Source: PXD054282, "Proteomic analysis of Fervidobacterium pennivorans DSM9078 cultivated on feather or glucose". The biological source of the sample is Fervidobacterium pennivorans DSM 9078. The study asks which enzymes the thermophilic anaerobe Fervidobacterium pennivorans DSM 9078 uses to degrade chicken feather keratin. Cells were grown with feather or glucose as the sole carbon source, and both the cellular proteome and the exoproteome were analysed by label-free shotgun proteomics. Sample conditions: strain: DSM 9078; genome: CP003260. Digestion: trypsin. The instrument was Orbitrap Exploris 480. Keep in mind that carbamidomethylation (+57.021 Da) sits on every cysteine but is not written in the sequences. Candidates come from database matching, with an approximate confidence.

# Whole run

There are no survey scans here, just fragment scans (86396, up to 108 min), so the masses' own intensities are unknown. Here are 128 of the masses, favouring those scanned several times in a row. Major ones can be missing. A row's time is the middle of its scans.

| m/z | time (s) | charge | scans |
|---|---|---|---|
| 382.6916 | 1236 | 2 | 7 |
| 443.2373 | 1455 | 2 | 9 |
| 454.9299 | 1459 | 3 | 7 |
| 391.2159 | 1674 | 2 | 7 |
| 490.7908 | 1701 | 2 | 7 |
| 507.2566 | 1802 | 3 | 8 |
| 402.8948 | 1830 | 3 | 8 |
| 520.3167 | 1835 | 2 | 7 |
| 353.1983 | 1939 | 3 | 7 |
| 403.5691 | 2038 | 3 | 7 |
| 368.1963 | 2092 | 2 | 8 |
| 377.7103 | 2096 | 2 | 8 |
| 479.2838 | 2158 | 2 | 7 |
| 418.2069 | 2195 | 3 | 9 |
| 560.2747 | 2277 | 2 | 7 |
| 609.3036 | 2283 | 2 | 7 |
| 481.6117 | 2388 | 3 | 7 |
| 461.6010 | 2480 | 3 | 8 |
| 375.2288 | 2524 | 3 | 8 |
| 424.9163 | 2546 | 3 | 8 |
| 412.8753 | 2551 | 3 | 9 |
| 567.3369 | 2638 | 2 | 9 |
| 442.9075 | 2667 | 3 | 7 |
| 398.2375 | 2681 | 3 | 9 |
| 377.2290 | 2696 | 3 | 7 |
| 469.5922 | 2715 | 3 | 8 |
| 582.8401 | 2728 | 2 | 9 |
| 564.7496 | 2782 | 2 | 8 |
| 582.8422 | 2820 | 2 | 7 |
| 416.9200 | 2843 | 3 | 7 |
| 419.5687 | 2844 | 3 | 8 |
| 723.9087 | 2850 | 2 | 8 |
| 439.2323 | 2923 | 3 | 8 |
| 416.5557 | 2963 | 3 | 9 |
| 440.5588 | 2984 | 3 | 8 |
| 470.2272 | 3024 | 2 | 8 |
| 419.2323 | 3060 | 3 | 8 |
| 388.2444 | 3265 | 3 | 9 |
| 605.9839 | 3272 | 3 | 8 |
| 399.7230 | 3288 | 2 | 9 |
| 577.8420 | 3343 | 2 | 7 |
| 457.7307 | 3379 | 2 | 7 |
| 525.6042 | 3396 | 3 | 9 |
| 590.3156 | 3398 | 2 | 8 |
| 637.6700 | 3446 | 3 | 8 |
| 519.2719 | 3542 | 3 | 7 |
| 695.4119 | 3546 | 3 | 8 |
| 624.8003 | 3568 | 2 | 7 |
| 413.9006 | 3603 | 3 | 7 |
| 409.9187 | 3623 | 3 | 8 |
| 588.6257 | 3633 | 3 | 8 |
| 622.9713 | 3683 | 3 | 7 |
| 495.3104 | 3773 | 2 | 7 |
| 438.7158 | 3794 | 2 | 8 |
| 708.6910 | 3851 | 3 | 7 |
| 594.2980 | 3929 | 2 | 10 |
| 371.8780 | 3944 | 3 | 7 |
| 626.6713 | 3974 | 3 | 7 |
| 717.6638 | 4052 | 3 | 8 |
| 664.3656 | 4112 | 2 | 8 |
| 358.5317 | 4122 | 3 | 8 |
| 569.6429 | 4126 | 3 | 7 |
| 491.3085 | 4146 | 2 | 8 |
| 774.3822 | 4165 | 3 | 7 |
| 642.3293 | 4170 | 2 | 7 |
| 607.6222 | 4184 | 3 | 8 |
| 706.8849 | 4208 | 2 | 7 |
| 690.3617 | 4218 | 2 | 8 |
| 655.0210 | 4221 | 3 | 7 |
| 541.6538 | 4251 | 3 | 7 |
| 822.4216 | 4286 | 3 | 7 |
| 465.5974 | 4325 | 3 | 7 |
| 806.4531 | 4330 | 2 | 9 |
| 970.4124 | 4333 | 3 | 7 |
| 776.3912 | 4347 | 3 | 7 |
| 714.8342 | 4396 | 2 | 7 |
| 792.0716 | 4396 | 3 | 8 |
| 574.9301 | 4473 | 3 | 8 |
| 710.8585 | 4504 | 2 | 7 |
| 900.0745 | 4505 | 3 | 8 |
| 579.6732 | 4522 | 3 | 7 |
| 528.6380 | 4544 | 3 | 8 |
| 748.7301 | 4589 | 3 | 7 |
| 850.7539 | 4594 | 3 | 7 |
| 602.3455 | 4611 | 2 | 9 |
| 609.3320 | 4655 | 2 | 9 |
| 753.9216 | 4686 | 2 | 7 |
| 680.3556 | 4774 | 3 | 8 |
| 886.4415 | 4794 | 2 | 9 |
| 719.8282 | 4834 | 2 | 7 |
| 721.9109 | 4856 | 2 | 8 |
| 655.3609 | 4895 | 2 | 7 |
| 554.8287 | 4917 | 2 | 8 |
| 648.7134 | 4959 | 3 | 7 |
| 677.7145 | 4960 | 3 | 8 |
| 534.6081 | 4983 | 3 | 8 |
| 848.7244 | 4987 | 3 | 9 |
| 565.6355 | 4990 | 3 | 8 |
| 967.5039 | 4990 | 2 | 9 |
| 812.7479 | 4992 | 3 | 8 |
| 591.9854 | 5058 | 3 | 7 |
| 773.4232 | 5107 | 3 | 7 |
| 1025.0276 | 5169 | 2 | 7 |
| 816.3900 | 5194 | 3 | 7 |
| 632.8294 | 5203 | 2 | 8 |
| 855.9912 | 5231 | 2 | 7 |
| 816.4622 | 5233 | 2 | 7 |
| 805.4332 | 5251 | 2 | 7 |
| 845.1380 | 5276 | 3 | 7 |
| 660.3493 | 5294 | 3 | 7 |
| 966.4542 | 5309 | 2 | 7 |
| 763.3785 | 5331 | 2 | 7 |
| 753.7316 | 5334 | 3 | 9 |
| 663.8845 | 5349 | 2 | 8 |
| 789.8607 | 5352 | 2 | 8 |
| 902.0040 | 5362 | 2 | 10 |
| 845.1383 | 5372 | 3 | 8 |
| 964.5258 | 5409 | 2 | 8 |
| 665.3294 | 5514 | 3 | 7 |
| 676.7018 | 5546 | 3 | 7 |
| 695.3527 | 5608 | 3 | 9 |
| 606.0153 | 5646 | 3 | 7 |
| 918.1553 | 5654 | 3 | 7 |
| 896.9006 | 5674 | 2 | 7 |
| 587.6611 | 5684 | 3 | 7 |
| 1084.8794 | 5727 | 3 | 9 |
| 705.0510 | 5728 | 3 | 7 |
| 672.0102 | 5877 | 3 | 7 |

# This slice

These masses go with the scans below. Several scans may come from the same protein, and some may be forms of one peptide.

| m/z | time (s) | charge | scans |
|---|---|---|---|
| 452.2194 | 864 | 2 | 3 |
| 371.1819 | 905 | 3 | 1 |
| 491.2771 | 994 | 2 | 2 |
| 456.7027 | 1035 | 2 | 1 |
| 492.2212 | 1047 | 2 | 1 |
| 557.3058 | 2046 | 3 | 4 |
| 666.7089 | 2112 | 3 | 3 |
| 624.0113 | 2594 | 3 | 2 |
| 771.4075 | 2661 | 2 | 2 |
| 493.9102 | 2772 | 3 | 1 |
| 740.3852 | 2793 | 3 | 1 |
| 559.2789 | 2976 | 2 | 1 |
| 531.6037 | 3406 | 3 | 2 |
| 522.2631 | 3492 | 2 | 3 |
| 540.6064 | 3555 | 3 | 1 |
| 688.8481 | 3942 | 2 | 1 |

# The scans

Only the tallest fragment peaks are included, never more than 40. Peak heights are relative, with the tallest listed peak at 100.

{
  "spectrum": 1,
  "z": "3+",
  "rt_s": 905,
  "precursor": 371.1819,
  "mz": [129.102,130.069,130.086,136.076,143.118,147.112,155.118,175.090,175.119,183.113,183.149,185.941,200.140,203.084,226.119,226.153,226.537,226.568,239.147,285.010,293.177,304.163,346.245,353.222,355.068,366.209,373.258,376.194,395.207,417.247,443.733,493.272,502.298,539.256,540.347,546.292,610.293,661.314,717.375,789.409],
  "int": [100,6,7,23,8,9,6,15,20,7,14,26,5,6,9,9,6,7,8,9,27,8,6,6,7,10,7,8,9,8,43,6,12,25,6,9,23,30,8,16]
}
Peaks accounted for:
147.112	y(1)
346.245	y(3)
239.147	y(4)++
129.102	y(1)-H2O
130.086	y(1)-NH3
200.140	y(2)-H2O
Assignment: KMMEDMKAK - 0.90
Probable co-eluting peptide: KVPKDEIER/3 at m/z 371.88, with y(1) 175.119, y(2) 304.163, y(3) 417.247, y(4) 546.292, y(5) 661.314, y(6) 789.409

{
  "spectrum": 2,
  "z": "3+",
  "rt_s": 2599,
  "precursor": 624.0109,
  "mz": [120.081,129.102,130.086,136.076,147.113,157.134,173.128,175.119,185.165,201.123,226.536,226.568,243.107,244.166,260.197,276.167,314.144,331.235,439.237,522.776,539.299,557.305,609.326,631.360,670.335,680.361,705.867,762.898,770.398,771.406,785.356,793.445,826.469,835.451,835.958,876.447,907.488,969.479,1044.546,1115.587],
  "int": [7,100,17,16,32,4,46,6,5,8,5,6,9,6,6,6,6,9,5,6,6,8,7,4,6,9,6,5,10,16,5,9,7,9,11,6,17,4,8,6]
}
Peaks accounted for:
147.113	y(1)
260.197	y(2)
331.235	y(3)
609.326	y(5)
680.361	y(6)
793.445	y(7)
907.488	y(8)
1044.546	y(9)
522.776	y(9)++
1115.587	y(10)
771.406	y(14)++
835.451	y(15)++
557.305	y(15)+++
201.123	b(2)
826.469	b(8)
539.299	b(10)++
631.360	b(12)++
770.398	b(14)++
129.102	y(1)-H2O
130.086	y(1)-NH3
705.867	y(13)-NH3++
762.898	y(14)-NH3++
173.128	a(2)
243.107	internal NQ
314.144	internal NQA
136.076	immonium Y
835.958	y(15)++ isotope
Assignment: SLKNQALAHNLAYDAIK - 0.99

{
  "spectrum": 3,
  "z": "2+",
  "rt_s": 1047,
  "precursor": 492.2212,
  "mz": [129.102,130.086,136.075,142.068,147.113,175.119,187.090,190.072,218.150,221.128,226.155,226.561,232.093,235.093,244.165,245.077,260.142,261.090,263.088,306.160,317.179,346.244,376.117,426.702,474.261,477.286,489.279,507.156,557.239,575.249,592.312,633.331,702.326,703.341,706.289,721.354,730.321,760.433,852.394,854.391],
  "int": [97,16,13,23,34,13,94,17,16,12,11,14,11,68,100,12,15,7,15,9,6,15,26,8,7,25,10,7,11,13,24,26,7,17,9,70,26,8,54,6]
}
Peaks accounted for:
147.113	y(1)
218.150	y(2)
346.244	y(3)
477.286	y(4)
592.312	y(5)
721.354	y(6)
852.394	y(7)
426.702	y(7)++
263.088	b(2)
507.156	b(4)
129.102	y(1)-H2O
130.086	y(1)-NH3
703.341	y(6)-H2O
245.077	b(2)-H2O
235.093	a(2)
376.117	internal MED
Assignment: MMEDMKAK - 0.99

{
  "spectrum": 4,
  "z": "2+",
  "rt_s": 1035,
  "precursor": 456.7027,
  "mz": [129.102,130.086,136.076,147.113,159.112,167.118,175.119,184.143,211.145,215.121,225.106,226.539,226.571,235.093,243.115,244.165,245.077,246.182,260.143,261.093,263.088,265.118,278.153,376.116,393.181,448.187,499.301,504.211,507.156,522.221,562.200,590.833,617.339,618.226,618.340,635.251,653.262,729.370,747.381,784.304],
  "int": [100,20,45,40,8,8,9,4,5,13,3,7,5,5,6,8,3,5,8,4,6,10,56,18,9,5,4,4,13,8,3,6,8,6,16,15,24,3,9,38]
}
Peaks accounted for:
147.113	y(1)
278.153	y(2)
393.181	y(3)
522.221	y(4)
653.262	y(5)
784.304	y(6)
260.143	b(2)
635.251	b(5)
129.102	y(1)-H2O
130.086	y(1)-NH3
504.211	y(4)-H2O
243.115	b(2)-NH3
618.226	b(5)-NH3
448.187	p-NH3++
235.093	internal MM-CO
245.077	internal ED
261.093	internal ME
263.088	internal MM
376.116	internal MED
507.156	internal MMED
Assignment: KMMEDMK - 0.99

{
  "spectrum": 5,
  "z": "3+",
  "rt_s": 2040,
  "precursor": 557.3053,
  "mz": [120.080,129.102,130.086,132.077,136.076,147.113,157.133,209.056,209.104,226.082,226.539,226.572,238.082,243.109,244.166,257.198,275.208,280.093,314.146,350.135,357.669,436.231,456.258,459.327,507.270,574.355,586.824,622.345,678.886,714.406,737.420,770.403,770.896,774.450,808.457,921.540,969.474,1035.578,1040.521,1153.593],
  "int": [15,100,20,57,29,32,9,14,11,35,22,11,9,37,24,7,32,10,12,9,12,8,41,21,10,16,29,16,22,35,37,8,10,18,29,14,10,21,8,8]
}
Peaks accounted for:
147.113	y(1)
275.208	y(2)
459.327	y(4)
574.355	y(5)
737.420	y(6)
808.457	y(7)
921.540	y(8)
1035.578	y(9)
586.824	y(10)++
622.345	y(11)++
678.886	y(12)++
714.406	y(13)++
243.109	b(2)
314.146	b(3)
129.102	y(1)-H2O
130.086	y(1)-NH3
257.198	y(2)-H2O
226.082	b(2)-NH3
209.104	internal AH
350.135	internal AYD
436.231	internal LAHN
136.076	immonium Y
Assignment: NQALAHNLAYDAIKK - 0.99

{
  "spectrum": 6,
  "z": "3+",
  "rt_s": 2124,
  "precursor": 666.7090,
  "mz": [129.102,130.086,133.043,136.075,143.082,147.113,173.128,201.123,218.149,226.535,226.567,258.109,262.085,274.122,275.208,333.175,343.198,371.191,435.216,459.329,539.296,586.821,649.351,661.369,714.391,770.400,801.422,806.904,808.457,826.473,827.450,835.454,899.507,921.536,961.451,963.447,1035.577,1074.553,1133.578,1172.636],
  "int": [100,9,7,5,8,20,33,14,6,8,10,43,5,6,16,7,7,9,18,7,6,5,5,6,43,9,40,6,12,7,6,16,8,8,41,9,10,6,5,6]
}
Compared with scan 2, the neutral mass is about 128.09 Da heavier. The peaks in common include scan 2's b(2), b(8), b(10)++, b(14)++ and y(1). Shifted by that mass: scan 2's y(3) to 459.329 (y(4) here), y(6) to 808.457 (y(7) here), y(7) to 921.536 (y(8) here), y(8) to 1035.577 (y(9) here), y(9) to 1172.636 (y(10) here).
Peaks accounted for:
147.113	y(1)
275.208	y(2)
459.329	y(4)
808.457	y(7)
921.536	y(8)
1035.577	y(9)
1172.636	y(10)
586.821	y(10)++
714.391	y(13)++
835.454	y(15)++
899.507	y(16)++
201.123	b(2)
826.473	b(8)
539.296	b(10)++
770.400	b(14)++
129.102	y(1)-H2O
130.086	y(1)-NH3
173.128	a(2)
136.075	immonium Y
Assignment: SLKNQALAHNLAYDAIKK - 0.99

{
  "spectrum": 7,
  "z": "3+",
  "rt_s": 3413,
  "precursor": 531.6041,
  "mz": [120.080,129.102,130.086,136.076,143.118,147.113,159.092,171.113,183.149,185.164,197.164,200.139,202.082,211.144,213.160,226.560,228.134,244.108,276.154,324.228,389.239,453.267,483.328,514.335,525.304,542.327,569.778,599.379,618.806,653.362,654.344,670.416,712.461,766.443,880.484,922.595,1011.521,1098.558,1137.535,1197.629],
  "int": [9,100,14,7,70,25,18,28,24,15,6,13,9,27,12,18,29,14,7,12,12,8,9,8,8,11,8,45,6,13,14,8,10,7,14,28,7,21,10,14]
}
Peaks accounted for:
147.113	y(1)
1137.535	y(10)
618.806	y(11)++
171.113	b(2)
129.102	y(1)-H2O
130.086	y(1)-NH3
200.139	y(2)-H2O
143.118	a(2)
120.080	immonium F
159.092	immonium W
Assignment: LGWVSDDTPKEFAK - 0.90
Probable co-eluting peptide: GIVQVSMNLTNYKK/3 at m/z 532.29, with y(5) 653.362, y(6) 766.443, y(7) 880.484, y(9) 1098.558, y(10) 1197.629

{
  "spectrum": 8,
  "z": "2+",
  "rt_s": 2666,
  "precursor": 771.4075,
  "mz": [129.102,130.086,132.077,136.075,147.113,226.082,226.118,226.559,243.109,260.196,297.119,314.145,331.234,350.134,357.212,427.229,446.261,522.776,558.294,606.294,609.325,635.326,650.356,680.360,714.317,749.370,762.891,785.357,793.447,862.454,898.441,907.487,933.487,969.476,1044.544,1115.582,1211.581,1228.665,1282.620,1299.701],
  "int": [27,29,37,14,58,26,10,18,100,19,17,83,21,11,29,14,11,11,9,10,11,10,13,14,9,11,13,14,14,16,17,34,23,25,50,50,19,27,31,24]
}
Relative to scan 5, the neutral mass is about 128.09 Da lighter. The peaks in common include that scan's b(2), b(3) and y(1). Shifted by that mass: that scan's y(4) to 331.234 (y(3) here), y(5) to 446.261 (y(4) here), y(6) to 609.325 (y(5) here), y(7) to 680.360 (y(6) here), y(8) to 793.447 (y(7) here).
Peaks accounted for:
147.113	y(1)
260.196	y(2)
331.234	y(3)
446.261	y(4)
609.325	y(5)
680.360	y(6)
793.447	y(7)
907.487	y(8)
1044.544	y(9)
522.776	y(9)++
1115.582	y(10)
558.294	y(10)++
1228.665	y(11)
1299.701	y(12)
650.356	y(12)++
243.109	b(2)
314.145	b(3)
427.229	b(4)
635.326	b(6)
749.370	b(7)
862.454	b(8)
933.487	b(9)
1211.581	b(11)
606.294	b(11)++
1282.620	b(12)
129.102	y(1)-H2O
130.086	y(1)-NH3
226.082	b(2)-NH3
297.119	b(3)-NH3
762.891	p-NH3++
350.134	internal AYD
136.075	immonium Y
Assignment: NQALAHNLAYDAIK - 0.99

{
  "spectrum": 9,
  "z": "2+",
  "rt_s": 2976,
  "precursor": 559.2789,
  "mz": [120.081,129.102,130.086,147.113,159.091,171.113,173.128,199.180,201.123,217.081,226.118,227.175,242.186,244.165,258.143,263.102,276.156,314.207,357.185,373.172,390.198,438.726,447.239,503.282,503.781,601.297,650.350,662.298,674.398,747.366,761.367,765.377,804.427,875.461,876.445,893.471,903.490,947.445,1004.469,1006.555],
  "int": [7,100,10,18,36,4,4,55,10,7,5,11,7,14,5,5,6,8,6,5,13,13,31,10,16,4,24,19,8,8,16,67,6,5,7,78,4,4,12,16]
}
Compared with scan 7, this peptide measures about 475.25 Da lighter. Recurring here: that scan's b(2) and y(1). Shifted by that mass: scan 7's y(10) to 662.298 (y(6) here).
Peaks accounted for:
147.113	y(1)
244.165	y(2)
662.298	y(6)
761.367	y(7)
947.445	y(8)
1004.469	y(9)
171.113	b(2)
129.102	y(1)-H2O
130.086	y(1)-NH3
159.091	immonium W
Assignment: LGWVSDDTPK - 0.99

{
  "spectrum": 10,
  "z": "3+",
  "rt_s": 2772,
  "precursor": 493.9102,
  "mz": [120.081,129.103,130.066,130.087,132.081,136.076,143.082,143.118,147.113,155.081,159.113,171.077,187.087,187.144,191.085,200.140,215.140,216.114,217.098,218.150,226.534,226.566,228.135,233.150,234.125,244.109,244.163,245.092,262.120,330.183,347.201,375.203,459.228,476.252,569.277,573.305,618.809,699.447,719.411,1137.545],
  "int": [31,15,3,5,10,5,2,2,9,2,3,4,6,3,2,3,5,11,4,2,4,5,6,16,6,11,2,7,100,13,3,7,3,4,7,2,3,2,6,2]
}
Against scan 7, the neutral mass is about 113.08 Da lighter. The peaks in common include that scan's y(1), y(10) and y(11)++.
Peaks accounted for:
147.113	y(1)
218.150	y(2)
719.411	y(6)
1137.545	y(10)
569.277	y(10)++
618.809	y(11)++
244.109	b(2)
129.103	y(1)-H2O
130.087	y(1)-NH3
200.140	y(2)-H2O
476.252	y(4)-H2O
216.114	a(2)
573.305	internal PKEFA
120.081	immonium F
Assignment: GWVSDDTPKEFAK - 0.85

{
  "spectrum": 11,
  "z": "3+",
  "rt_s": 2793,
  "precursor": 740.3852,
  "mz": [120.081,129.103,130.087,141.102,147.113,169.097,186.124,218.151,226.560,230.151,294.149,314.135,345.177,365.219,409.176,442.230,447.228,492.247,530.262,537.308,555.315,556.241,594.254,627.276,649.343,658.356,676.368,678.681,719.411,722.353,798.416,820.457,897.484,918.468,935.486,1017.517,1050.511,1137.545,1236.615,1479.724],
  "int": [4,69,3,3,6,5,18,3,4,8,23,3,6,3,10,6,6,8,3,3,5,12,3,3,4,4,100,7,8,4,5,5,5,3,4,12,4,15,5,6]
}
Against scan 10, the neutral mass is about 739.42 Da heavier. Recurring here: that scan's y(1), y(2), y(6) and y(10).
Peaks accounted for:
147.113	y(1)
218.151	y(2)
365.219	y(3)
719.411	y(6)
820.457	y(7)
935.486	y(8)
1050.511	y(9)
1137.545	y(10)
1236.615	y(11)
1479.724	y(13)
918.468	y(16)++
1017.517	y(18)++
678.681	y(18)+++
186.124	b(2)
129.103	y(1)-H2O
130.087	y(1)-NH3
169.097	b(2)-NH3
314.135	internal PTD
345.177	internal TDK
442.230	internal KPTD
555.315	internal PTDKL
120.081	immonium F
Assignment: GKPTDKLGWVSDDTPKEFAK - 0.99

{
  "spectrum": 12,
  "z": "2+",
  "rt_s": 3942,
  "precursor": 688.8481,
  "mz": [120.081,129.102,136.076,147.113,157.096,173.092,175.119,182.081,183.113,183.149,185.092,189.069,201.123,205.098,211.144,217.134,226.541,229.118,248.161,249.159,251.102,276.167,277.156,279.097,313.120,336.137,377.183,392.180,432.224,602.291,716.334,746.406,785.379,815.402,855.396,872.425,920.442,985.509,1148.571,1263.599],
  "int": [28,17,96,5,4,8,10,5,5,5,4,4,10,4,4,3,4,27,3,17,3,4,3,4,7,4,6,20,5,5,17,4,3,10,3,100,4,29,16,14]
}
Peaks accounted for:
175.119	y(1)
276.167	y(2)
602.291	y(4)
716.334	y(5)
815.402	y(6)
872.425	y(7)
985.509	y(8)
1148.571	y(9)
1263.599	y(10)
229.118	b(2)
392.180	b(3)
855.396	y(7)-NH3
920.442	b(8)-H2O
201.123	a(2)
129.102	internal GV-CO
157.096	internal GV
249.159	internal YI-CO
251.102	internal DY-CO
277.156	internal YI
279.097	internal DY
377.183	internal VNY
136.076	immonium Y
Assignment: IDYIGVNYYTR - 0.99

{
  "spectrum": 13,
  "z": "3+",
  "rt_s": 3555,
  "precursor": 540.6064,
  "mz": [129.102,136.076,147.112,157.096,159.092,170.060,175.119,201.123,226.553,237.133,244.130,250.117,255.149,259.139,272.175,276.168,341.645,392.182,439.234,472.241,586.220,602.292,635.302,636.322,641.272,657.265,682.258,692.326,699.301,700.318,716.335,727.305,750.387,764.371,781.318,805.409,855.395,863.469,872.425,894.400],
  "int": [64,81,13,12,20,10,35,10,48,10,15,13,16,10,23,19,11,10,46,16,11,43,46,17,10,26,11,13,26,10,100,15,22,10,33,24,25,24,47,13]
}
Compared with scan 12, the neutral mass is about 243.12 Da heavier. Recurring here: scan 12's y(1), y(2), y(4), y(5) and y(7). Moved by the same mass: scan 12's b(2) to 472.241 (b(4) here), b(3) to 635.302 (b(5) here).
Peaks accounted for:
175.119	y(1)
276.168	y(2)
439.234	y(3)
602.292	y(4)
716.335	y(5)
872.425	y(7)
244.130	b(2)
472.241	b(4)
635.302	b(5)
805.409	b(7)
259.139	y(2)-NH3
855.395	y(7)-NH3
129.102	internal GV-CO
157.096	internal GV
392.182	internal IDY
136.076	immonium Y
Assignment: DKIDYIGVNYYTR - 0.99

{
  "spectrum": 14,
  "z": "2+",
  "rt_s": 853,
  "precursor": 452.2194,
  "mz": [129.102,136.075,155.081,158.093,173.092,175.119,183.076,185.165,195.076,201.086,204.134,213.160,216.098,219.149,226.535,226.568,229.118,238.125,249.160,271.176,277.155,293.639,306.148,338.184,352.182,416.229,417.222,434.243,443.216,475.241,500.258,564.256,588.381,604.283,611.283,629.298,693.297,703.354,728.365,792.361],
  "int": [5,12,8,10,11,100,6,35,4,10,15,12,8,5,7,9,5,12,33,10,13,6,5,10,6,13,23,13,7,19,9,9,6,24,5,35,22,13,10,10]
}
Peaks accounted for:
175.119	y(1)
338.184	y(2)
475.241	y(3)
604.283	y(4)
703.354	y(5)
352.182	y(5)++
201.086	b(2)
158.093	y(1)-NH3
293.639	y(4)-H2O++
183.076	b(2)-H2O
173.092	a(2)
443.216	p-H2O++
229.118	internal VE
136.075	immonium Y
Assignment: EAVEHYR - 0.99

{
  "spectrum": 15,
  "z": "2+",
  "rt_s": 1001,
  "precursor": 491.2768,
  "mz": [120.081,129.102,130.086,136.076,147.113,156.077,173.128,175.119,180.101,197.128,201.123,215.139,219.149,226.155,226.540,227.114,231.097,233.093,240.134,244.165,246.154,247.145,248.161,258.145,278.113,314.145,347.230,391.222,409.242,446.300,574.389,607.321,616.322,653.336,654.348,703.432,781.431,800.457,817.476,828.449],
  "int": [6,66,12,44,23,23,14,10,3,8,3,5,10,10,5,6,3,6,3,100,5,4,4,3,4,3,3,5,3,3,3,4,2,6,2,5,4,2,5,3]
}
Relative to scan 2, the neutral mass is about 888.47 Da lighter. The peaks in common include scan 2's b(2). Moved by the same mass, divided by the ion's charge: scan 2's y(9) to 156.077 (y(1) here), y(10) to 227.114 (y(2) here), y(15)++ to 391.222 (y(7)++ here).
Peaks accounted for:
156.077	y(1)
227.114	y(2)
653.336	y(6)
781.431	y(7)
391.222	y(7)++
201.123	b(2)
173.128	a(2)
Assignment: SLKNQALAH - 0.60

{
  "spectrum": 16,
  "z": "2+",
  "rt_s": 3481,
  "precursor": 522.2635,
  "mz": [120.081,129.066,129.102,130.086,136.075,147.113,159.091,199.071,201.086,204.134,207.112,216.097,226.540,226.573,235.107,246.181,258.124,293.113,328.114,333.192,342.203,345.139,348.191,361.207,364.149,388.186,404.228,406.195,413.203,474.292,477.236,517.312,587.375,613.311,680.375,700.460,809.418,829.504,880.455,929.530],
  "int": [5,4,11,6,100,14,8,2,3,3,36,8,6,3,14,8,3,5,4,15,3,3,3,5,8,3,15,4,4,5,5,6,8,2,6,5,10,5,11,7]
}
Peaks accounted for:
147.113	y(1)
333.192	y(2)
404.228	y(3)
517.312	y(4)
680.375	y(5)
809.418	y(6)
880.455	y(7)
235.107	b(2)
364.149	b(3)
129.102	y(1)-H2O
130.086	y(1)-NH3
207.112	a(2)
201.086	internal AE
258.124	internal AW
293.113	internal EY
348.191	internal YIA
388.186	internal EYI-H2O
406.195	internal EYI
477.236	internal AEYI
136.075	immonium Y
159.091	immonium W
Assignment: YAEYIAWK - 0.99

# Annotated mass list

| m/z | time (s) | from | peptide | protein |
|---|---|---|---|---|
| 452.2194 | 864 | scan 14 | EAVEHYR | Beta-glucosidase/6-phospho-beta-glucosidase/beta-galactosidase (H9UEF1) |
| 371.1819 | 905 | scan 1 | KMMEDMKAK | Beta-glucosidase/6-phospho-beta-glucosidase/beta-galactosidase (H9UEF1) |
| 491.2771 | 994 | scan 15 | SLKNQALAH (uncertain) | Beta-glucosidase/6-phospho-beta-glucosidase/beta-galactosidase (H9UEF1), if the peptide is right |
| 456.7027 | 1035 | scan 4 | KMMEDMK | Beta-glucosidase/6-phospho-beta-glucosidase/beta-galactosidase (H9UEF1) |
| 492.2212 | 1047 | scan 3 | MMEDMKAK | Beta-glucosidase/6-phospho-beta-glucosidase/beta-galactosidase (H9UEF1) |
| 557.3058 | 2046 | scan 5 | NQALAHNLAYDAIKK | Beta-glucosidase/6-phospho-beta-glucosidase/beta-galactosidase (H9UEF1) |
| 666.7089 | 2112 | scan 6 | SLKNQALAHNLAYDAIKK | Beta-glucosidase/6-phospho-beta-glucosidase/beta-galactosidase (H9UEF1) |
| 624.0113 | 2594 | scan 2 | SLKNQALAHNLAYDAIK | Beta-glucosidase/6-phospho-beta-glucosidase/beta-galactosidase (H9UEF1) |
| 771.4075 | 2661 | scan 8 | NQALAHNLAYDAIK | Beta-glucosidase/6-phospho-beta-glucosidase/beta-galactosidase (H9UEF1) |
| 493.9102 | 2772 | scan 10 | GWVSDDTPKEFAK | Beta-glucosidase/6-phospho-beta-glucosidase/beta-galactosidase (H9UEF1) |
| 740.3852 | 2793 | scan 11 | GKPTDKLGWVSDDTPKEFAK | Beta-glucosidase/6-phospho-beta-glucosidase/beta-galactosidase (H9UEF1) |
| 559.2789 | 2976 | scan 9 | LGWVSDDTPK | Beta-glucosidase/6-phospho-beta-glucosidase/beta-galactosidase (H9UEF1) |
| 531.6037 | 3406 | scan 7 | LGWVSDDTPKEFAK | Beta-glucosidase/6-phospho-beta-glucosidase/beta-galactosidase (H9UEF1) |
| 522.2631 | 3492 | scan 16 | YAEYIAWK | Beta-glucosidase/6-phospho-beta-glucosidase/beta-galactosidase (H9UEF1) |
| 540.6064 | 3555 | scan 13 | DKIDYIGVNYYTR | Beta-glucosidase/6-phospho-beta-glucosidase/beta-galactosidase (H9UEF1) |
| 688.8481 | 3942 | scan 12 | IDYIGVNYYTR | Beta-glucosidase/6-phospho-beta-glucosidase/beta-galactosidase (H9UEF1) |

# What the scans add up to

- Scans 1, 2, 3, 4, 5, 6, 7, 8, 9, 10, 11, 12, 13, 14 and 16: 15 peptides of Beta-glucosidase/6-phospho-beta-glucosidase/beta-galactosidase (Ferpe_1843, H9UEF1). These scans cover residues 113-128, 154-181, 223-240 and 283-295 of its 465 residues. Scan 15 may belong here too.